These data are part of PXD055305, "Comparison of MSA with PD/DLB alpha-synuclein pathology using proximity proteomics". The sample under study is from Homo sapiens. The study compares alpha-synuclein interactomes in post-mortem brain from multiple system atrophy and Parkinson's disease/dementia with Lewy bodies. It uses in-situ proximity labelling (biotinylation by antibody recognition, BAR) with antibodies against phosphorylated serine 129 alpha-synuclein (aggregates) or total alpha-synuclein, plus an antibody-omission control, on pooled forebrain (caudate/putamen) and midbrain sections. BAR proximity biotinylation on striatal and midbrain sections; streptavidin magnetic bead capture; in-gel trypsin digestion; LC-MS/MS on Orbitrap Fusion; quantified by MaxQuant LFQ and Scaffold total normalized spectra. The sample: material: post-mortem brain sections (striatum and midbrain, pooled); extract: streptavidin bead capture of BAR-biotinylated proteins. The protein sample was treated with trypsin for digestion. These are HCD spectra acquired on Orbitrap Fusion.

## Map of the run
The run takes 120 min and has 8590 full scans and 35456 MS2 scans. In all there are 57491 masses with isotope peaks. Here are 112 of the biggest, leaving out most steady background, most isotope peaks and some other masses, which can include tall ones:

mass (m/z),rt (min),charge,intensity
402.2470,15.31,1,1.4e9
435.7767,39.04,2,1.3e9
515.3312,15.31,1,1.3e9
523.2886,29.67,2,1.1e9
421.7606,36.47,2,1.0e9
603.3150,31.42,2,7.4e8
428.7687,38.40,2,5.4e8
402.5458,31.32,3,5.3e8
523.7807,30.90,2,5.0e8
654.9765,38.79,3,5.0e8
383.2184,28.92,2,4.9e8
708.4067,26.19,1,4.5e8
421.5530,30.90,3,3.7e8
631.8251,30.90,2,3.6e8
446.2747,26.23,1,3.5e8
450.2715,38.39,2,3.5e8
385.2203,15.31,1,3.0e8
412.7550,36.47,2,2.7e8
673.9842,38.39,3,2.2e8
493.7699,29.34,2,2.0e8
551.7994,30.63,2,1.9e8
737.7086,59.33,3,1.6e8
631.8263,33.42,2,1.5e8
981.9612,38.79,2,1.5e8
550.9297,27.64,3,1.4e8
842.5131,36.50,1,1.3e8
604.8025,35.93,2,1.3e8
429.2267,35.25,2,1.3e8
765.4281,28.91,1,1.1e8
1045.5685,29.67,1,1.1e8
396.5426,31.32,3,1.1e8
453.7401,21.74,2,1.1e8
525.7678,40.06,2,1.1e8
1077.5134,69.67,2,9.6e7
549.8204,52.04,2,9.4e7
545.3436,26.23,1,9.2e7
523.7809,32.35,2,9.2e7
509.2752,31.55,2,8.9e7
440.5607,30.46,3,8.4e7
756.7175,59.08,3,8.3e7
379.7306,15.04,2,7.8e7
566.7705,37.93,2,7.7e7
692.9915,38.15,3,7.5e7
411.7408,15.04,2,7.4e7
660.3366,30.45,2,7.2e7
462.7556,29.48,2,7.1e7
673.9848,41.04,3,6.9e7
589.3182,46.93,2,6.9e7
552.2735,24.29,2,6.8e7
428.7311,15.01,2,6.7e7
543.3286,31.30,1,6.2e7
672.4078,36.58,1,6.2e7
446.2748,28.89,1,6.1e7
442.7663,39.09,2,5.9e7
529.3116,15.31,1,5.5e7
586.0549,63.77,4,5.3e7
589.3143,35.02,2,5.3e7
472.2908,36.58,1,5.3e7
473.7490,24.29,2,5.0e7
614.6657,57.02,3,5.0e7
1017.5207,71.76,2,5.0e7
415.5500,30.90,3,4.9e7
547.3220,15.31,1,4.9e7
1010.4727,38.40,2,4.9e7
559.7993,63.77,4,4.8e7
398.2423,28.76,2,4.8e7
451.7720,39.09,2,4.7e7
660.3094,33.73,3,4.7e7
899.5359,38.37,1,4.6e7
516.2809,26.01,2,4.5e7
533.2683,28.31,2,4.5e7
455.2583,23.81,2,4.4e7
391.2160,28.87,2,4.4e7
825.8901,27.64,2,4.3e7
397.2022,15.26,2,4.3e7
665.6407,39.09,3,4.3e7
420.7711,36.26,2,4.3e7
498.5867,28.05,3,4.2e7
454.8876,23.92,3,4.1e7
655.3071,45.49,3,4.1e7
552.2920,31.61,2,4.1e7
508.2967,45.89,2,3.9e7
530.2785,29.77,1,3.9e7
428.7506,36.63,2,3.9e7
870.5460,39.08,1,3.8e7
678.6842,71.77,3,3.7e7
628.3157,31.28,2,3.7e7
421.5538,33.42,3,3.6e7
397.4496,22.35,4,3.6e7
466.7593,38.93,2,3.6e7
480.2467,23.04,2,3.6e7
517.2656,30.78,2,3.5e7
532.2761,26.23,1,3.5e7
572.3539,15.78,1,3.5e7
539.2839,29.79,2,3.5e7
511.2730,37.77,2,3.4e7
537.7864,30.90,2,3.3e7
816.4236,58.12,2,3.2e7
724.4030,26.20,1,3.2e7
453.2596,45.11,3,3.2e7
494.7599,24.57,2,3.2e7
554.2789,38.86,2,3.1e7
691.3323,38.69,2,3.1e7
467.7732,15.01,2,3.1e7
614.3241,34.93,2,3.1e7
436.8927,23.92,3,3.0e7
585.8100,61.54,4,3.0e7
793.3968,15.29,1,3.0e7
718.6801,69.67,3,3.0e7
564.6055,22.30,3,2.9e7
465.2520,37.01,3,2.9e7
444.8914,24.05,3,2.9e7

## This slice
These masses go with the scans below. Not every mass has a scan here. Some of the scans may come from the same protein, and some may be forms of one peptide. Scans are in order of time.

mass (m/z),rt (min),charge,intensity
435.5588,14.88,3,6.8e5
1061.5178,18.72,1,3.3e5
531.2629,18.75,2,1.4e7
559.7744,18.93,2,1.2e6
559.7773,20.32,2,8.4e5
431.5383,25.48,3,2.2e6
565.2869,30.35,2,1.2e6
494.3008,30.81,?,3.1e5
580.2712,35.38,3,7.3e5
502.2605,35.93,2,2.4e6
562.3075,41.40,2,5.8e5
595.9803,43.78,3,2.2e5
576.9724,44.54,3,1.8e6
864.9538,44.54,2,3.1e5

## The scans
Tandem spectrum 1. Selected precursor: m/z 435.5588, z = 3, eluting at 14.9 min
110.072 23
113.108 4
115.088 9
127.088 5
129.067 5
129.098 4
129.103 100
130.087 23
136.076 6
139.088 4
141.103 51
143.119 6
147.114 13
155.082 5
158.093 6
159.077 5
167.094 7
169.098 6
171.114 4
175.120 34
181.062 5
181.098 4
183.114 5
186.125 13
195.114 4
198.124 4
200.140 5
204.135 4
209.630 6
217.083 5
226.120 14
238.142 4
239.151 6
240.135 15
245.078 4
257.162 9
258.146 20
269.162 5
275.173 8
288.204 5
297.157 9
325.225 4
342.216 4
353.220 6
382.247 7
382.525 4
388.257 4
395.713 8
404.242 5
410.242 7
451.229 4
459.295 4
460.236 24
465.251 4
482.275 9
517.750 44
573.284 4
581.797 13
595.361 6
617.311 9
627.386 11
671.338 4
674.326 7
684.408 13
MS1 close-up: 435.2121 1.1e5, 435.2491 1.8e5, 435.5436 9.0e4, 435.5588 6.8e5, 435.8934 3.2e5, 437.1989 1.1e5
Rank 1: AAKDEVSE[Carbamidomethyl]SRR (fair)
Source protein: Neurofilament light polypeptide (NEFL, P07196), if the peptide is right
Assignments:
110.072 23 unknown
113.108 4 unknown
115.088 9 a2
127.088 5 b3-H2O++
129.067 5 unknown
129.098 4 unknown
129.103 100 unknown
130.087 23 unknown
136.076 6 unknown
139.088 4 unknown
141.103 51 unknown
143.119 6 unknown
147.114 13 unknown
155.082 5 unknown
158.093 6 y1-NH3
159.077 5 unknown
167.094 7 unknown
169.098 6 unknown
171.114 4 unknown
175.120 34 y1
181.062 5 unknown
181.098 4 unknown
183.114 5 unknown
186.125 13 unknown
195.114 4 unknown
198.124 4 unknown
200.140 5 unknown
204.135 4 unknown
209.630 6 y3++
217.083 5 unknown
226.120 14 unknown
238.142 4 unknown
239.151 6 unknown
240.135 15 unknown
245.078 4 unknown
257.162 9 unknown
258.146 20 unknown
269.162 5 unknown
275.173 8 unknown
288.204 5 unknown
297.157 9 unknown
325.225 4 unknown
342.216 4 unknown
353.220 6 unknown
382.247 7 unknown
382.525 4 unknown
388.257 4 unknown
395.713 8 y6++
404.242 5 unknown
410.242 7 unknown
451.229 4 y7-H2O++
459.295 4 unknown
460.236 24 y7++
465.251 4 unknown
482.275 9 unknown
517.750 44 y8++
573.284 4 y9-NH3++
581.797 13 y9++
595.361 6 unknown
617.311 9 y10++
627.386 11 unknown
671.338 4 unknown
674.326 7 y5-NH3
684.408 13 unknown

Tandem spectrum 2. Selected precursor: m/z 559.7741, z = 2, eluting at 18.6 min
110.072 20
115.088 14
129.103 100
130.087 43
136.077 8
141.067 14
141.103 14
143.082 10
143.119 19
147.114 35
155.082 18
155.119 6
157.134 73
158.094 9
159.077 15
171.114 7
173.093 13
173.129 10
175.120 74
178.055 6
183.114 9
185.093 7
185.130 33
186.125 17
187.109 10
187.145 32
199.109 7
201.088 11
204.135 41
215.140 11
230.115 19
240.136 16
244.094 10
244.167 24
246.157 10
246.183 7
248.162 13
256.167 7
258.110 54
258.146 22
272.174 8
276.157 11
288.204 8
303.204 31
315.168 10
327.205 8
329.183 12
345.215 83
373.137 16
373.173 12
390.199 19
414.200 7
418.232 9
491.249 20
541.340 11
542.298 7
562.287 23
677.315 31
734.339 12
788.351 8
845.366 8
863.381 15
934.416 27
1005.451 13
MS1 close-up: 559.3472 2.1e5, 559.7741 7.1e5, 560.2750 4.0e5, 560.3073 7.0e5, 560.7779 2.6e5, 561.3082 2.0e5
Rank 1: LAAE[Carbamidomethyl]DATNEK (tentative); alternatively LAAED[Carbamidomethyl]ATNEK (speculative)
Source protein: Neurofilament light polypeptide (NEFL, P07196), if the peptide is right
Assignments under the best match:
110.072 20 unknown
115.088 14 unknown
129.103 100 y1-H2O
130.087 43 y1-NH3
136.077 8 unknown
141.067 14 unknown
141.103 14 unknown
143.082 10 unknown
143.119 19 unknown
147.114 35 y1
155.082 18 unknown
155.119 6 unknown
157.134 73 a2
158.094 9 unknown
159.077 15 unknown
171.114 7 unknown
173.093 13 unknown
173.129 10 unknown
175.120 74 unknown
178.055 6 unknown
183.114 9 unknown
185.093 7 unknown
185.130 33 b2
186.125 17 unknown
187.109 10 unknown
187.145 32 unknown
199.109 7 unknown
201.088 11 unknown
204.135 41 unknown
215.140 11 unknown
230.115 19 unknown
240.136 16 unknown
244.094 10 unknown
244.167 24 unknown
246.157 10 unknown
246.183 7 unknown
248.162 13 unknown
256.167 7 b3
258.110 54 unknown
258.146 22 y2-H2O
272.174 8 unknown
276.157 11 y2
288.204 8 unknown
303.204 31 unknown
315.168 10 unknown
327.205 8 unknown
329.183 12 unknown
345.215 83 unknown
373.137 16 internal AE[Carbamidomethyl]D
373.173 12 y3-NH3
390.199 19 y3
414.200 7 unknown
418.232 9 unknown
491.249 20 y4
541.340 11 unknown
542.298 7 unknown
562.287 23 y5
677.315 31 y6
734.339 12 unknown
788.351 8 unknown
845.366 8 y7-H2O
863.381 15 y7
934.416 27 y8
1005.451 13 y9

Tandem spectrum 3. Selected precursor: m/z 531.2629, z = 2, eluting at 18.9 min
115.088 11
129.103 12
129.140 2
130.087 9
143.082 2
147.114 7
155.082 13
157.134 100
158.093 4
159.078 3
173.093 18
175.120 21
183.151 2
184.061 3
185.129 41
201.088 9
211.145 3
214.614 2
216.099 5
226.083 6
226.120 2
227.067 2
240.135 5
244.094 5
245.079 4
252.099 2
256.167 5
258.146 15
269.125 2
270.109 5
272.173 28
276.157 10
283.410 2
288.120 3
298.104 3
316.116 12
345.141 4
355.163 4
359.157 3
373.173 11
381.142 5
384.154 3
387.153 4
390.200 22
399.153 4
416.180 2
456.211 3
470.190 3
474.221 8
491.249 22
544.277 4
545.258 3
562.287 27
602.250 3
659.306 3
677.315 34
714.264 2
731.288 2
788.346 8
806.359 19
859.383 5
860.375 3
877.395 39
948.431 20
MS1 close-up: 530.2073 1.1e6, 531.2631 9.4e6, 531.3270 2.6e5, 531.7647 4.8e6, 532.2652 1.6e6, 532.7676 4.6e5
Rank 1: LAAEDATNEK (firm)
Source protein: Neurofilament light polypeptide (NEFL, P07196)
Assignments:
115.088 11 internal AA-CO
129.103 12 y1-H2O
129.140 2 unknown
130.087 9 y1-NH3
143.082 2 internal AA
147.114 7 y1
155.082 13 internal AT-H2O
157.134 100 a2
158.093 4 unknown
159.078 3 unknown
173.093 18 internal AT
175.120 21 unknown
183.151 2 unknown
184.061 3 unknown
185.129 41 b2
201.088 9 internal AE
211.145 3 unknown
214.614 2 unknown
216.099 5 internal TN
226.083 6 internal NE-H2O
226.120 2 unknown
227.067 2 internal ED-H2O
240.135 5 unknown
244.094 5 internal NE
245.079 4 internal ED
252.099 2 unknown
256.167 5 b3
258.146 15 y2-H2O
269.125 2 unknown
270.109 5 internal DAT-H2O
272.173 28 unknown
276.157 10 y2
283.410 2 unknown
288.120 3 internal DAT
298.104 3 internal AED-H2O
316.116 12 internal AED
345.141 4 internal TNE
355.163 4 unknown
359.157 3 unknown
373.173 11 y3-NH3
381.142 5 unknown
384.154 3 unknown
387.153 4 internal AAED
390.200 22 y3
399.153 4 unknown
416.180 2 internal ATNE
456.211 3 unknown
470.190 3 unknown
474.221 8 y4-NH3
491.249 22 y4
544.277 4 y5-H2O
545.258 3 y5-NH3
562.287 27 y5
602.250 3 unknown
659.306 3 y6-H2O
677.315 34 y6
714.264 2 unknown
731.288 2 unknown
788.346 8 y7-H2O
806.359 19 y7
859.383 5 y8-H2O
860.375 3 y8-NH3
877.395 39 y8
948.431 20 y9

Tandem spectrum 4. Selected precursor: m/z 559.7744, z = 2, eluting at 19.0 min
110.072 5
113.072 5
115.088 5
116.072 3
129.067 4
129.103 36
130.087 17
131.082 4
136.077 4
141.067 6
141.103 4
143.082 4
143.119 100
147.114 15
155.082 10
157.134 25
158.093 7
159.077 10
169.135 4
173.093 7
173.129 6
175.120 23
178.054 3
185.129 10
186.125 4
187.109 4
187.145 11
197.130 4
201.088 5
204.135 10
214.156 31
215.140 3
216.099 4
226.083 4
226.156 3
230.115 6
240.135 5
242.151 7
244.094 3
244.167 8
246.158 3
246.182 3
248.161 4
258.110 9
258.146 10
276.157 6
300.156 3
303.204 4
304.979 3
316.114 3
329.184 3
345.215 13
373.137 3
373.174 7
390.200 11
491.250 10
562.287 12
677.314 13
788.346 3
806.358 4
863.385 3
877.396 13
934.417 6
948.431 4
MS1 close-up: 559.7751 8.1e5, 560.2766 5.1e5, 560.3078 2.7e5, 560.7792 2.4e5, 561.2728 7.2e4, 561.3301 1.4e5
Relative to scan 3, this peptide measures about 57.02 Da heavier. The peaks in common include that scan's y2, y3, y4, y5, y6, y7, y8 and y9. Shifted by that mass: scan 3's b2 to 242.151.
Rank 1: [Carbamidomethyl]-LAAEDATNEK (good)
Source protein: Neurofilament light polypeptide (NEFL, P07196)
Assignments:
110.072 5 unknown
113.072 5 unknown
115.088 5 internal AA-CO
116.072 3 unknown
129.067 4 unknown
129.103 36 y1-H2O
130.087 17 y1-NH3
131.082 4 unknown
136.077 4 unknown
141.067 6 unknown
141.103 4 unknown
143.082 4 internal AA
143.119 100 a1
147.114 15 y1
155.082 10 internal AT-H2O
157.134 25 unknown
158.093 7 unknown
159.077 10 unknown
169.135 4 unknown
173.093 7 internal AT
173.129 6 unknown
175.120 23 unknown
178.054 3 unknown
185.129 10 unknown
186.125 4 unknown
187.109 4 unknown
187.145 11 unknown
197.130 4 unknown
201.088 5 internal AE
204.135 10 unknown
214.156 31 a2
215.140 3 unknown
216.099 4 internal TN
226.083 4 internal NE-H2O
226.156 3 unknown
230.115 6 unknown
240.135 5 unknown
242.151 7 b2
244.094 3 internal NE
244.167 8 unknown
246.158 3 unknown
246.182 3 unknown
248.161 4 unknown
258.110 9 unknown
258.146 10 y2-H2O
276.157 6 y2
300.156 3 unknown
303.204 4 unknown
304.979 3 unknown
316.114 3 internal AED
329.184 3 unknown
345.215 13 unknown
373.137 3 unknown
373.174 7 y3-NH3
390.200 11 y3
491.250 10 y4
562.287 12 y5
677.314 13 y6
788.346 3 y7-H2O
806.358 4 y7
863.385 3 unknown
877.396 13 y8
934.417 6 unknown
948.431 4 y9

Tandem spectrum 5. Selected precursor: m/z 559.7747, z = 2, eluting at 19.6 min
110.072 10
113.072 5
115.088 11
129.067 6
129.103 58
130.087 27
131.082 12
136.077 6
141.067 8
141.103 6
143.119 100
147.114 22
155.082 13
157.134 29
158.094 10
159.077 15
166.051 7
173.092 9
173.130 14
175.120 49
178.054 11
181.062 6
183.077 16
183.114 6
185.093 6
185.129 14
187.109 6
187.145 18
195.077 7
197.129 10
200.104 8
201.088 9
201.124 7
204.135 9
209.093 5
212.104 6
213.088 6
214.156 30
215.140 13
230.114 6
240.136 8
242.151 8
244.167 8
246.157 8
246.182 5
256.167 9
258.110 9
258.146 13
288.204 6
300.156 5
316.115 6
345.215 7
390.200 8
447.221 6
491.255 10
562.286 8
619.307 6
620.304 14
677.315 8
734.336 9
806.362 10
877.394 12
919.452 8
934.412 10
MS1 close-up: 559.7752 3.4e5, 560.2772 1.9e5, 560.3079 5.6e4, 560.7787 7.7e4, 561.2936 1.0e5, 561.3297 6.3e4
Rank 1: LAAED[Carbamidomethyl]ATNEK (speculative); alternatively LAAE[Carbamidomethyl]DATNEK (speculative); alternatively [Carbamidomethyl]-LAAEDATNEK (speculative)
Source protein: Neurofilament light polypeptide (NEFL, P07196), if the peptide is right
Assignments under the best match:
110.072 10 unknown
113.072 5 unknown
115.088 11 unknown
129.067 6 unknown
129.103 58 y1-H2O
130.087 27 y1-NH3
131.082 12 unknown
136.077 6 unknown
141.067 8 unknown
141.103 6 unknown
143.119 100 unknown
147.114 22 y1
155.082 13 unknown
157.134 29 a2
158.094 10 unknown
159.077 15 unknown
166.051 7 unknown
173.092 9 unknown
173.130 14 unknown
175.120 49 unknown
178.054 11 unknown
181.062 6 unknown
183.077 16 unknown
183.114 6 unknown
185.093 6 unknown
185.129 14 b2
187.109 6 unknown
187.145 18 unknown
195.077 7 unknown
197.129 10 unknown
200.104 8 unknown
201.088 9 unknown
201.124 7 unknown
204.135 9 unknown
209.093 5 unknown
212.104 6 unknown
213.088 6 unknown
214.156 30 unknown
215.140 13 unknown
230.114 6 unknown
240.136 8 unknown
242.151 8 unknown
244.167 8 unknown
246.157 8 unknown
246.182 5 unknown
256.167 9 b3
258.110 9 unknown
258.146 13 y2-H2O
288.204 6 unknown
300.156 5 unknown
316.115 6 unknown
345.215 7 unknown
390.200 8 y3
447.221 6 unknown
491.255 10 unknown
562.286 8 y5
619.307 6 unknown
620.304 14 unknown
677.315 8 unknown
734.336 9 y6
806.362 10 unknown
877.394 12 unknown
919.452 8 unknown
934.412 10 y8

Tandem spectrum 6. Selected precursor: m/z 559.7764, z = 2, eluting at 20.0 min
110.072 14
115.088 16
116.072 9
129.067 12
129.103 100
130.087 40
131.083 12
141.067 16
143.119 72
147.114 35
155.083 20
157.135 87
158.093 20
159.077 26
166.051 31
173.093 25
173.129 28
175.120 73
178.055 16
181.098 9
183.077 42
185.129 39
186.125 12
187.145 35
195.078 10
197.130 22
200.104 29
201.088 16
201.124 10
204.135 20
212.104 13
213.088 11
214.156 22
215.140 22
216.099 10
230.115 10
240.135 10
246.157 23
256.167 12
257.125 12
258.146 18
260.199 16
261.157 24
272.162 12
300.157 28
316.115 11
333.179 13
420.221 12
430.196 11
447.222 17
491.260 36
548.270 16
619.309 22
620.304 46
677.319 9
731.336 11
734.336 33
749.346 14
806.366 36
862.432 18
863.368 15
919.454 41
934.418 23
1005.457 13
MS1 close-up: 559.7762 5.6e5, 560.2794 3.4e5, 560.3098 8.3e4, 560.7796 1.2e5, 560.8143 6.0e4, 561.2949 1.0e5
Compared with scan 3, this peptide measures about 57.03 Da heavier. The peaks in common include that scan's b2, b3 and y1. Moved by the same mass: scan 3's y2 to 333.179, y3 to 447.222, y4 to 548.270, y5 to 619.309, y6 to 734.336.
Rank 1: LAAEDATNE[Carbamidomethyl]K (fair)
Source protein: Neurofilament light polypeptide (NEFL, P07196), if the peptide is right
Assignments:
110.072 14 unknown
115.088 16 unknown
116.072 9 unknown
129.067 12 unknown
129.103 100 y1-H2O
130.087 40 y1-NH3
131.083 12 unknown
141.067 16 unknown
143.119 72 unknown
147.114 35 y1
155.083 20 unknown
157.135 87 a2
158.093 20 unknown
159.077 26 unknown
166.051 31 unknown
173.093 25 unknown
173.129 28 unknown
175.120 73 unknown
178.055 16 unknown
181.098 9 unknown
183.077 42 unknown
185.129 39 b2
186.125 12 unknown
187.145 35 unknown
195.078 10 unknown
197.130 22 unknown
200.104 29 unknown
201.088 16 unknown
201.124 10 unknown
204.135 20 unknown
212.104 13 unknown
213.088 11 unknown
214.156 22 unknown
215.140 22 unknown
216.099 10 unknown
230.115 10 unknown
240.135 10 unknown
246.157 23 unknown
256.167 12 b3
257.125 12 unknown
258.146 18 unknown
260.199 16 unknown
261.157 24 unknown
272.162 12 unknown
300.157 28 unknown
316.115 11 internal AED
333.179 13 y2
420.221 12 unknown
430.196 11 y3-NH3
447.222 17 y3
491.260 36 unknown
548.270 16 y4
619.309 22 y5
620.304 46 unknown
677.319 9 unknown
731.336 11 unknown
734.336 33 y6
749.346 14 unknown
806.366 36 unknown
862.432 18 unknown
863.368 15 unknown
919.454 41 unknown
934.418 23 y8
1005.457 13 y9

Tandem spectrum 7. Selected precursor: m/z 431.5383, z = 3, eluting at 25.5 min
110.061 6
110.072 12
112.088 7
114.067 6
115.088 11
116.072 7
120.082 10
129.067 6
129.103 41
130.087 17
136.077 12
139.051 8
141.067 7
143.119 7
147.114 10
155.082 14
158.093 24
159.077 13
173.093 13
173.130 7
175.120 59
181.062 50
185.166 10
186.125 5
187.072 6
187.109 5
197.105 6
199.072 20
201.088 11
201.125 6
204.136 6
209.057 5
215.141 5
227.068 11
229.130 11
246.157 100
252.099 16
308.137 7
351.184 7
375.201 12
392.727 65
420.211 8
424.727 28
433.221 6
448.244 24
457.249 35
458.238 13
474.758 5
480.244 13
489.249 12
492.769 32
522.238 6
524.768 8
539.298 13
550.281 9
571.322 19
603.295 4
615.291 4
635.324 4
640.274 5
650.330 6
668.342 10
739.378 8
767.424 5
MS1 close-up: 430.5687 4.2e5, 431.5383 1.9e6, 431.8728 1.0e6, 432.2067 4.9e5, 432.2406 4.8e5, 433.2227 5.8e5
Rank 1: EDAEGRLM[Oxidation]EAR (firm)
Source protein: Neurofilament light polypeptide (NEFL, P07196)
Assignments:
110.061 6 unknown
110.072 12 unknown
112.088 7 imm. R-NH3
114.067 6 unknown
115.088 11 unknown
116.072 7 unknown
120.082 10 unknown
129.067 6 unknown
129.103 41 unknown
130.087 17 unknown
136.077 12 unknown
139.051 8 unknown
141.067 7 unknown
143.119 7 unknown
147.114 10 unknown
155.082 14 unknown
158.093 24 y1-NH3
159.077 13 unknown
173.093 13 unknown
173.130 7 unknown
175.120 59 y1
181.062 50 unknown
185.166 10 unknown
186.125 5 unknown
187.072 6 unknown
187.109 5 unknown
197.105 6 unknown
199.072 20 unknown
201.088 11 unknown
201.125 6 unknown
204.136 6 unknown
209.057 5 unknown
215.141 5 unknown
227.068 11 b2-H2O
229.130 11 y2-NH3
246.157 100 y2
252.099 16 unknown
308.137 7 unknown
351.184 7 unknown
375.201 12 y3
392.727 65 y7-CH4SO++
420.211 8 unknown
424.727 28 y7++
433.221 6 unknown
448.244 24 unknown
457.249 35 y8-CH4SO++
458.238 13 y4-CH4SO
474.758 5 unknown
480.244 13 y8-H2O++
489.249 12 y8++
492.769 32 y9-CH4SO++
522.238 6 y4
524.768 8 y9++
539.298 13 unknown
550.281 9 unknown
571.322 19 y5-CH4SO
603.295 4 unknown
615.291 4 unknown
635.324 4 y5
640.274 5 b6-H2O
650.330 6 unknown
668.342 10 unknown
739.378 8 unknown
767.424 5 unknown

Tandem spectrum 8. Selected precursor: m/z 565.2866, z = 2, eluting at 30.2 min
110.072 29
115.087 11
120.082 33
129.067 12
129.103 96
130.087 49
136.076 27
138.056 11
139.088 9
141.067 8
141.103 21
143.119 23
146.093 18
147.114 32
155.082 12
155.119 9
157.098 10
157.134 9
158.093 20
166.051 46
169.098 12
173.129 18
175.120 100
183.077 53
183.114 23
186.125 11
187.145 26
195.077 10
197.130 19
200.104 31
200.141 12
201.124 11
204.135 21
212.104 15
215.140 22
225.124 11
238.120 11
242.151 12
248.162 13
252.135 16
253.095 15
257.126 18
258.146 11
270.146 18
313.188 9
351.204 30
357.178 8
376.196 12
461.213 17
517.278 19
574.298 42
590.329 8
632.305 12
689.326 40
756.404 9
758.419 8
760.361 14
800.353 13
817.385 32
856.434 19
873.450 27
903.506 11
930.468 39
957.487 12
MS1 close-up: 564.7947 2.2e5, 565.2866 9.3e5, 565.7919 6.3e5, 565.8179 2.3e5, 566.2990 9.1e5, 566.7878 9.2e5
Rank 1: AQLQDLND[Carbamidomethyl]R (fair)
Source protein: Neurofilament light polypeptide (NEFL, P07196), if the peptide is right
Assignments:
110.072 29 unknown
115.087 11 unknown
120.082 33 unknown
129.067 12 unknown
129.103 96 unknown
130.087 49 unknown
136.076 27 unknown
138.056 11 unknown
139.088 9 unknown
141.067 8 unknown
141.103 21 unknown
143.119 23 unknown
146.093 18 unknown
147.114 32 unknown
155.082 12 unknown
155.119 9 unknown
157.098 10 unknown
157.134 9 unknown
158.093 20 y1-NH3
166.051 46 unknown
169.098 12 unknown
173.129 18 unknown
175.120 100 y1
183.077 53 b2-NH3
183.114 23 unknown
186.125 11 unknown
187.145 26 unknown
195.077 10 unknown
197.130 19 unknown
200.104 31 b2
200.141 12 unknown
201.124 11 unknown
204.135 21 unknown
212.104 15 unknown
215.140 22 unknown
225.124 11 unknown
238.120 11 unknown
242.151 12 unknown
248.162 13 unknown
252.135 16 unknown
253.095 15 unknown
257.126 18 unknown
258.146 11 unknown
270.146 18 unknown
313.188 9 b3
351.204 30 unknown
357.178 8 internal LQD
376.196 12 unknown
461.213 17 y3
517.278 19 unknown
574.298 42 y4
590.329 8 unknown
632.305 12 unknown
689.326 40 y5
756.404 9 unknown
758.419 8 unknown
760.361 14 unknown
800.353 13 y6-NH3
817.385 32 y6
856.434 19 unknown
873.450 27 unknown
903.506 11 unknown
930.468 39 y7
957.487 12 unknown

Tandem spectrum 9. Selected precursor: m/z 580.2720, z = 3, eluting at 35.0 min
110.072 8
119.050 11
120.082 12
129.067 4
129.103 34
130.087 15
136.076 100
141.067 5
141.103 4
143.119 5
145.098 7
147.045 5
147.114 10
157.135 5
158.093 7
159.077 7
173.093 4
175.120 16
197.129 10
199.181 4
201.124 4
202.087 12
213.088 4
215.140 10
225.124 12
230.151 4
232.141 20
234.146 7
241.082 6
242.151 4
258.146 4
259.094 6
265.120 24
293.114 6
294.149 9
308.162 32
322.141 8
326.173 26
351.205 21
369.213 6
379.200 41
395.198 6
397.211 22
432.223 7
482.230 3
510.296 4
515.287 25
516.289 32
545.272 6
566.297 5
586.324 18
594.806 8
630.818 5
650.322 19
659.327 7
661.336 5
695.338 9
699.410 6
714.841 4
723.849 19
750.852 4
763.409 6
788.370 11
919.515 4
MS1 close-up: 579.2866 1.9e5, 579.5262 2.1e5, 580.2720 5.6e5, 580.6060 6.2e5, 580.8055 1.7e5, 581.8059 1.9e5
Rank 1: YEEEVLSRED[Carbamidomethyl]AEGR (tentative); alternatively YEEEVLSRE[Carbamidomethyl]DAEGR (speculative)
Source protein: Neurofilament light polypeptide (NEFL, P07196), if the peptide is right
Assignments under the best match:
110.072 8 unknown
119.050 11 unknown
120.082 12 unknown
129.067 4 unknown
129.103 34 unknown
130.087 15 unknown
136.076 100 imm. Y
141.067 5 unknown
141.103 4 unknown
143.119 5 unknown
145.098 7 unknown
147.045 5 unknown
147.114 10 unknown
157.135 5 unknown
158.093 7 y1-NH3
159.077 7 unknown
173.093 4 unknown
175.120 16 y1
197.129 10 unknown
199.181 4 unknown
201.124 4 unknown
202.087 12 unknown
213.088 4 unknown
215.140 10 unknown
225.124 12 unknown
230.151 4 unknown
232.141 20 y2
234.146 7 unknown
241.082 6 unknown
242.151 4 unknown
258.146 4 unknown
259.094 6 unknown
265.120 24 a2
293.114 6 b2
294.149 9 unknown
308.162 32 unknown
322.141 8 unknown
326.173 26 unknown
351.205 21 unknown
369.213 6 unknown
379.200 41 unknown
395.198 6 unknown
397.211 22 unknown
432.223 7 y4
482.230 3 unknown
510.296 4 unknown
515.287 25 unknown
516.289 32 unknown
545.272 6 y9++
566.297 5 unknown
586.324 18 unknown
594.806 8 y10++
630.818 5 unknown
650.322 19 y11-H2O++
659.327 7 y11++
661.336 5 unknown
695.338 9 unknown
699.410 6 unknown
714.841 4 y12-H2O++
723.849 19 y12++
750.852 4 unknown
763.409 6 unknown
788.370 11 y13++
919.515 4 unknown

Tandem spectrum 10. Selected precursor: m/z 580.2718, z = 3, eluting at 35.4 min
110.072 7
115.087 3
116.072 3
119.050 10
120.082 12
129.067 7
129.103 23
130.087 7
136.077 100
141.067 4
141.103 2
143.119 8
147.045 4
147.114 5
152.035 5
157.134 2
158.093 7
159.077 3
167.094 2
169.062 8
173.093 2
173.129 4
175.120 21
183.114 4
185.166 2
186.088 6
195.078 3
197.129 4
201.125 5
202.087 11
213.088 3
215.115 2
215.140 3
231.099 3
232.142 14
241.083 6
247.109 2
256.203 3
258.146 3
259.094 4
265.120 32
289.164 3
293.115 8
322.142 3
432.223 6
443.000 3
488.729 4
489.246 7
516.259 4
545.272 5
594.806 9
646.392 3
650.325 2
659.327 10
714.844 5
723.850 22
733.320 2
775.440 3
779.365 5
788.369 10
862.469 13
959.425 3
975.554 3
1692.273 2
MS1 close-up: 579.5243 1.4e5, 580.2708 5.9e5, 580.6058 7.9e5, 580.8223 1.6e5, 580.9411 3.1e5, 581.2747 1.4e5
Rank 1: YEEEVLSRED[Carbamidomethyl]AEGR (speculative); alternatively YEEEVLSRE[Carbamidomethyl]DAEGR (speculative); alternatively YEEEVLSREDAE[Carbamidomethyl]GR (speculative)
Source protein: Neurofilament light polypeptide (NEFL, P07196), if the peptide is right
Assignments under the best match:
110.072 7 unknown
115.087 3 unknown
116.072 3 unknown
119.050 10 unknown
120.082 12 unknown
129.067 7 unknown
129.103 23 unknown
130.087 7 unknown
136.077 100 imm. Y
141.067 4 unknown
141.103 2 unknown
143.119 8 unknown
147.045 4 unknown
147.114 5 unknown
152.035 5 unknown
157.134 2 unknown
158.093 7 y1-NH3
159.077 3 unknown
167.094 2 unknown
169.062 8 unknown
173.093 2 unknown
173.129 4 internal LS-CO
175.120 21 y1
183.114 4 internal LS-H2O
185.166 2 unknown
186.088 6 unknown
195.078 3 unknown
197.129 4 unknown
201.125 5 internal LS
202.087 11 unknown
213.088 3 unknown
215.115 2 y2-NH3
215.140 3 unknown
231.099 3 internal EE-CO
232.142 14 y2
241.083 6 internal EE-H2O
247.109 2 unknown
256.203 3 unknown
258.146 3 unknown
259.094 4 internal EE
265.120 32 a2
289.164 3 unknown
293.115 8 b2
322.142 3 unknown
432.223 6 y4
443.000 3 unknown
488.729 4 y8++
489.246 7 unknown
516.259 4 unknown
545.272 5 y9++
594.806 9 y10++
646.392 3 unknown
650.325 2 y11-H2O++
659.327 10 y11++
714.844 5 y12-H2O++
723.850 22 y12++
733.320 2 y6
775.440 3 unknown
779.365 5 y13-H2O++
788.369 10 y13++
862.469 13 unknown
959.425 3 y8-NH3
975.554 3 unknown
1692.273 2 unknown

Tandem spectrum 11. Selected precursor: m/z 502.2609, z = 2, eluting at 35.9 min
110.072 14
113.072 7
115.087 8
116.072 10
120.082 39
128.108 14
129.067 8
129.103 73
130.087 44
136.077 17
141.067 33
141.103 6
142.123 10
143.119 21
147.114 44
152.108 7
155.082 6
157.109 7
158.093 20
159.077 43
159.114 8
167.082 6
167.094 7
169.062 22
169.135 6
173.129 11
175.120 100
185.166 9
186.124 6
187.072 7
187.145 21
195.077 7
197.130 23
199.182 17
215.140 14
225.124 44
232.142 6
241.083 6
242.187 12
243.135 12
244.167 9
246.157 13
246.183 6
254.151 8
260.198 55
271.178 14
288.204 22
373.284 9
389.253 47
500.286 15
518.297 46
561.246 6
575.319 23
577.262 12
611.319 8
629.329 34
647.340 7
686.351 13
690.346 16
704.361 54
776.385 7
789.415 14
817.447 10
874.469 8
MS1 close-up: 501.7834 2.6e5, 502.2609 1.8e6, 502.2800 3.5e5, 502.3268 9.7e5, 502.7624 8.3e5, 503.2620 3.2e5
Rank 1: EGLE[Carbamidomethyl]ETLR (fair)
Source protein: Neurofilament light polypeptide (NEFL, P07196), if the peptide is right
Assignments:
110.072 14 unknown
113.072 7 unknown
115.087 8 unknown
116.072 10 unknown
120.082 39 unknown
128.108 14 unknown
129.067 8 unknown
129.103 73 unknown
130.087 44 unknown
136.077 17 unknown
141.067 33 unknown
141.103 6 unknown
142.123 10 unknown
143.119 21 unknown
147.114 44 unknown
152.108 7 unknown
155.082 6 unknown
157.109 7 y1-H2O
158.093 20 y1-NH3
159.077 43 a2
159.114 8 unknown
167.082 6 unknown
167.094 7 unknown
169.062 22 b2-H2O
169.135 6 unknown
173.129 11 unknown
175.120 100 y1
185.166 9 unknown
186.124 6 unknown
187.072 7 b2
187.145 21 unknown
195.077 7 unknown
197.130 23 unknown
199.182 17 unknown
215.140 14 unknown
225.124 44 unknown
232.142 6 unknown
241.083 6 unknown
242.187 12 unknown
243.135 12 unknown
244.167 9 unknown
246.157 13 unknown
246.183 6 unknown
254.151 8 unknown
260.198 55 unknown
271.178 14 y2-NH3
288.204 22 y2
373.284 9 unknown
389.253 47 y3
500.286 15 y4-H2O
518.297 46 y4
561.246 6 unknown
575.319 23 unknown
577.262 12 unknown
611.319 8 unknown
629.329 34 unknown
647.340 7 unknown
686.351 13 y5-H2O
690.346 16 unknown
704.361 54 y5
776.385 7 unknown
789.415 14 unknown
817.447 10 y6
874.469 8 y7

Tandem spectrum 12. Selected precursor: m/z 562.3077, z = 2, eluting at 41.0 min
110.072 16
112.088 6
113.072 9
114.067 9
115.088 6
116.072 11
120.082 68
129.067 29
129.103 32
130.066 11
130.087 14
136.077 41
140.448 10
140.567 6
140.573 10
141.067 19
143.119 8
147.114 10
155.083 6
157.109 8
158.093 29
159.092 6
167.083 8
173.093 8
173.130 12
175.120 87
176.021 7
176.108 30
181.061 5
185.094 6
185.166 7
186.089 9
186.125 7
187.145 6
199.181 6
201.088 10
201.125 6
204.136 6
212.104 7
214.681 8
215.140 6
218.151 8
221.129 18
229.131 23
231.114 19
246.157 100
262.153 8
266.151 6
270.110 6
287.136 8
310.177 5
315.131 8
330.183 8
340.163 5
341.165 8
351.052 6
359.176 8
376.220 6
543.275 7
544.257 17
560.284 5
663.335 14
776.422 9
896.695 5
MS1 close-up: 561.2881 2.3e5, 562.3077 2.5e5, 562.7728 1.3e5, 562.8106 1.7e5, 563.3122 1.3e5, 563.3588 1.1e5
Rank 1: FTVLTE[Carbamidomethyl]SAAK (fair)
Source protein: Neurofilament light polypeptide (NEFL, P07196), if the peptide is right
Assignments:
110.072 16 unknown
112.088 6 unknown
113.072 9 unknown
114.067 9 unknown
115.088 6 unknown
116.072 11 unknown
120.082 68 imm. F
129.067 29 unknown
129.103 32 y1-H2O
130.066 11 unknown
130.087 14 y1-NH3
136.077 41 unknown
140.448 10 unknown
140.567 6 unknown
140.573 10 unknown
141.067 19 unknown
143.119 8 unknown
147.114 10 y1
155.083 6 unknown
157.109 8 unknown
158.093 29 unknown
159.092 6 unknown
167.083 8 unknown
173.093 8 unknown
173.130 12 unknown
175.120 87 unknown
176.021 7 unknown
176.108 30 unknown
181.061 5 unknown
185.094 6 unknown
185.166 7 unknown
186.089 9 unknown
186.125 7 unknown
187.145 6 unknown
199.181 6 unknown
201.088 10 unknown
201.125 6 y2-NH3
204.136 6 unknown
212.104 7 unknown
214.681 8 unknown
215.140 6 unknown
218.151 8 y2
221.129 18 a2
229.131 23 unknown
231.114 19 b2-H2O
246.157 100 unknown
262.153 8 unknown
266.151 6 unknown
270.110 6 unknown
287.136 8 unknown
310.177 5 unknown
315.131 8 unknown
330.183 8 b3-H2O
340.163 5 unknown
341.165 8 unknown
351.052 6 unknown
359.176 8 unknown
376.220 6 y4
543.275 7 unknown
544.257 17 unknown
560.284 5 unknown
663.335 14 y6
776.422 9 y7
896.695 5 unknown

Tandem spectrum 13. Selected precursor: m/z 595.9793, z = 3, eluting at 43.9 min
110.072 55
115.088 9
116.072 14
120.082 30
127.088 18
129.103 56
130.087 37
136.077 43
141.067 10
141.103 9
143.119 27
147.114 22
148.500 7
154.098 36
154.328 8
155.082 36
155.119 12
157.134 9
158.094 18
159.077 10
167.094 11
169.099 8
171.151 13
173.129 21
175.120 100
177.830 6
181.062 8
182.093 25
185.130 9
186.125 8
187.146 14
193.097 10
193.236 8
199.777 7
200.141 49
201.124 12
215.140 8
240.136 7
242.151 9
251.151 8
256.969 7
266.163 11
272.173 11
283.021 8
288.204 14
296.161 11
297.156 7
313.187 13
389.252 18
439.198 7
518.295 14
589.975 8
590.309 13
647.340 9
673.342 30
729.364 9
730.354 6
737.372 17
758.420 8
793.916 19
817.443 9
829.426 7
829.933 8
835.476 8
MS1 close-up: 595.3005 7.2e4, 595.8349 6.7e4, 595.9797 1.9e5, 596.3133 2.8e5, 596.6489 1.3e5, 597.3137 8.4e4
Rank 1: QALQGE[Carbamidomethyl]REGLEETLR (speculative); alternatively QALQGERE[Carbamidomethyl]GLEETLR (speculative)
Source protein: Neurofilament light polypeptide (NEFL, P07196), if the peptide is right
Assignments under the best match:
110.072 55 unknown
115.088 9 unknown
116.072 14 unknown
120.082 30 unknown
127.088 18 unknown
129.103 56 unknown
130.087 37 unknown
136.077 43 unknown
141.067 10 unknown
141.103 9 unknown
143.119 27 unknown
147.114 22 unknown
148.500 7 unknown
154.098 36 unknown
154.328 8 unknown
155.082 36 unknown
155.119 12 unknown
157.134 9 unknown
158.094 18 y1-NH3
159.077 10 unknown
167.094 11 unknown
169.099 8 unknown
171.151 13 unknown
173.129 21 unknown
175.120 100 y1
177.830 6 unknown
181.062 8 unknown
182.093 25 b2-H2O
185.130 9 unknown
186.125 8 y3-H2O++
187.146 14 unknown
193.097 10 unknown
193.236 8 unknown
199.777 7 unknown
200.141 49 unknown
201.124 12 unknown
215.140 8 unknown
240.136 7 unknown
242.151 9 unknown
251.151 8 unknown
256.969 7 unknown
266.163 11 unknown
272.173 11 unknown
283.021 8 unknown
288.204 14 y2
296.161 11 b3-NH3
297.156 7 unknown
313.187 13 b3
389.252 18 y3
439.198 7 unknown
518.295 14 y4
589.975 8 prec-H2O+++
590.309 13 prec-NH3+++
647.340 9 y5
673.342 30 y11++
729.364 9 unknown
730.354 6 unknown
737.372 17 y12++
758.420 8 unknown
793.916 19 y13++
817.443 9 y7
829.426 7 y14++
829.933 8 y14++ M+1
835.476 8 unknown

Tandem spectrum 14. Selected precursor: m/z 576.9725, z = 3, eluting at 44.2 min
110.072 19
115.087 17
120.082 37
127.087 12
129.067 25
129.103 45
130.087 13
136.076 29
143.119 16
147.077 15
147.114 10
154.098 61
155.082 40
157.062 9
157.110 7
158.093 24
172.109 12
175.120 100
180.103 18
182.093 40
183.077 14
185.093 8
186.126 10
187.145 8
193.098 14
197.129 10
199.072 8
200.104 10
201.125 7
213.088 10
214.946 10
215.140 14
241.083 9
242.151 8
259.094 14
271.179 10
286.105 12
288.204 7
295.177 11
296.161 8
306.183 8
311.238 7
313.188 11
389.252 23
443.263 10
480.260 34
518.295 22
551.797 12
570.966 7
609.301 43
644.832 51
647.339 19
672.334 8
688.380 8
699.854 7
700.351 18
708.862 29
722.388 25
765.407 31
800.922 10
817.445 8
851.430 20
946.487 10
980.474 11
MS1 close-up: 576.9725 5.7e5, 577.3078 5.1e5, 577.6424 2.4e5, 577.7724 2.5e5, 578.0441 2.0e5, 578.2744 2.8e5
Rank 1: QALQGEREGLEETLR (firm)
Source protein: Neurofilament light polypeptide (NEFL, P07196)
Assignments:
110.072 19 unknown
115.087 17 unknown
120.082 37 unknown
127.087 12 unknown
129.067 25 unknown
129.103 45 unknown
130.087 13 unknown
136.076 29 unknown
143.119 16 unknown
147.077 15 unknown
147.114 10 unknown
154.098 61 unknown
155.082 40 unknown
157.062 9 unknown
157.110 7 y1-H2O
158.093 24 y1-NH3
172.109 12 a2
175.120 100 y1
180.103 18 unknown
182.093 40 b2-H2O
183.077 14 b2-NH3
185.093 8 unknown
186.126 10 y3-H2O++
187.145 8 internal TL-CO
193.098 14 unknown
197.129 10 internal TL-H2O
199.072 8 unknown
200.104 10 b2
201.125 7 unknown
213.088 10 unknown
214.946 10 unknown
215.140 14 internal TL
241.083 9 internal EE-H2O
242.151 8 internal LQ
259.094 14 internal EE
271.179 10 y2-NH3
286.105 12 unknown
288.204 7 y2
295.177 11 b3-H2O
296.161 8 b3-NH3
306.183 8 unknown
311.238 7 unknown
313.188 11 b3
389.252 23 y3
443.263 10 unknown
480.260 34 b5-H2O
518.295 22 y4
551.797 12 y9++
570.966 7 prec-H2O+++
609.301 43 b6-H2O
644.832 51 y11++
647.339 19 y5
672.334 8 unknown
688.380 8 unknown
699.854 7 y12-H2O++
700.351 18 y12-NH3++
708.862 29 y12++
722.388 25 unknown
765.407 31 y13++
800.922 10 y14++
817.445 8 y7
851.430 20 unknown
946.487 10 y8
980.474 11 unknown

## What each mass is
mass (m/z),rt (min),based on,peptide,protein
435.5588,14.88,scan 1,AAKDEVSE[Carbamidomethyl]SRR (uncertain),"NEFL, if the peptide is right"
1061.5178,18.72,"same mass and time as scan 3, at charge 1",LAAEDATNEK,NEFL
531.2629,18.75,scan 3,LAAEDATNEK,NEFL
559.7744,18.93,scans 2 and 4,[Carbamidomethyl]-LAAEDATNEK,NEFL
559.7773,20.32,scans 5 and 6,LAAEDATNE[Carbamidomethyl]K (uncertain),"NEFL, if the peptide is right"
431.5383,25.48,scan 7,EDAEGRLM[Oxidation]EAR,NEFL
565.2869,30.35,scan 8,AQLQDLND[Carbamidomethyl]R (uncertain),"NEFL, if the peptide is right"
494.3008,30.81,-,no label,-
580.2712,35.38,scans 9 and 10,YEEEVLSRED[Carbamidomethyl]AEGR (only a guess),"NEFL, if the peptide is right"
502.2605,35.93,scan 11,EGLE[Carbamidomethyl]ETLR (uncertain),"NEFL, if the peptide is right"
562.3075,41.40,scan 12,FTVLTE[Carbamidomethyl]SAAK (uncertain),"NEFL, if the peptide is right"
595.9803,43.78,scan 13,QALQGE[Carbamidomethyl]REGLEETLR (only a guess),"NEFL, if the peptide is right"
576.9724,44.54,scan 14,QALQGEREGLEETLR,NEFL
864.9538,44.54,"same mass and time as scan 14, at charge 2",QALQGEREGLEETLR,NEFL

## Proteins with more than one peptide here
- Scans 3, 4, 7 and 14: 3 peptides of Neurofilament light polypeptide (NEFL, P07196). These scans cover residues 148-172 and 186-196 of its 543 residues. Scans 1, 2, 5, 6, 8, 9, 10, 11, 12 and 13 may belong here too.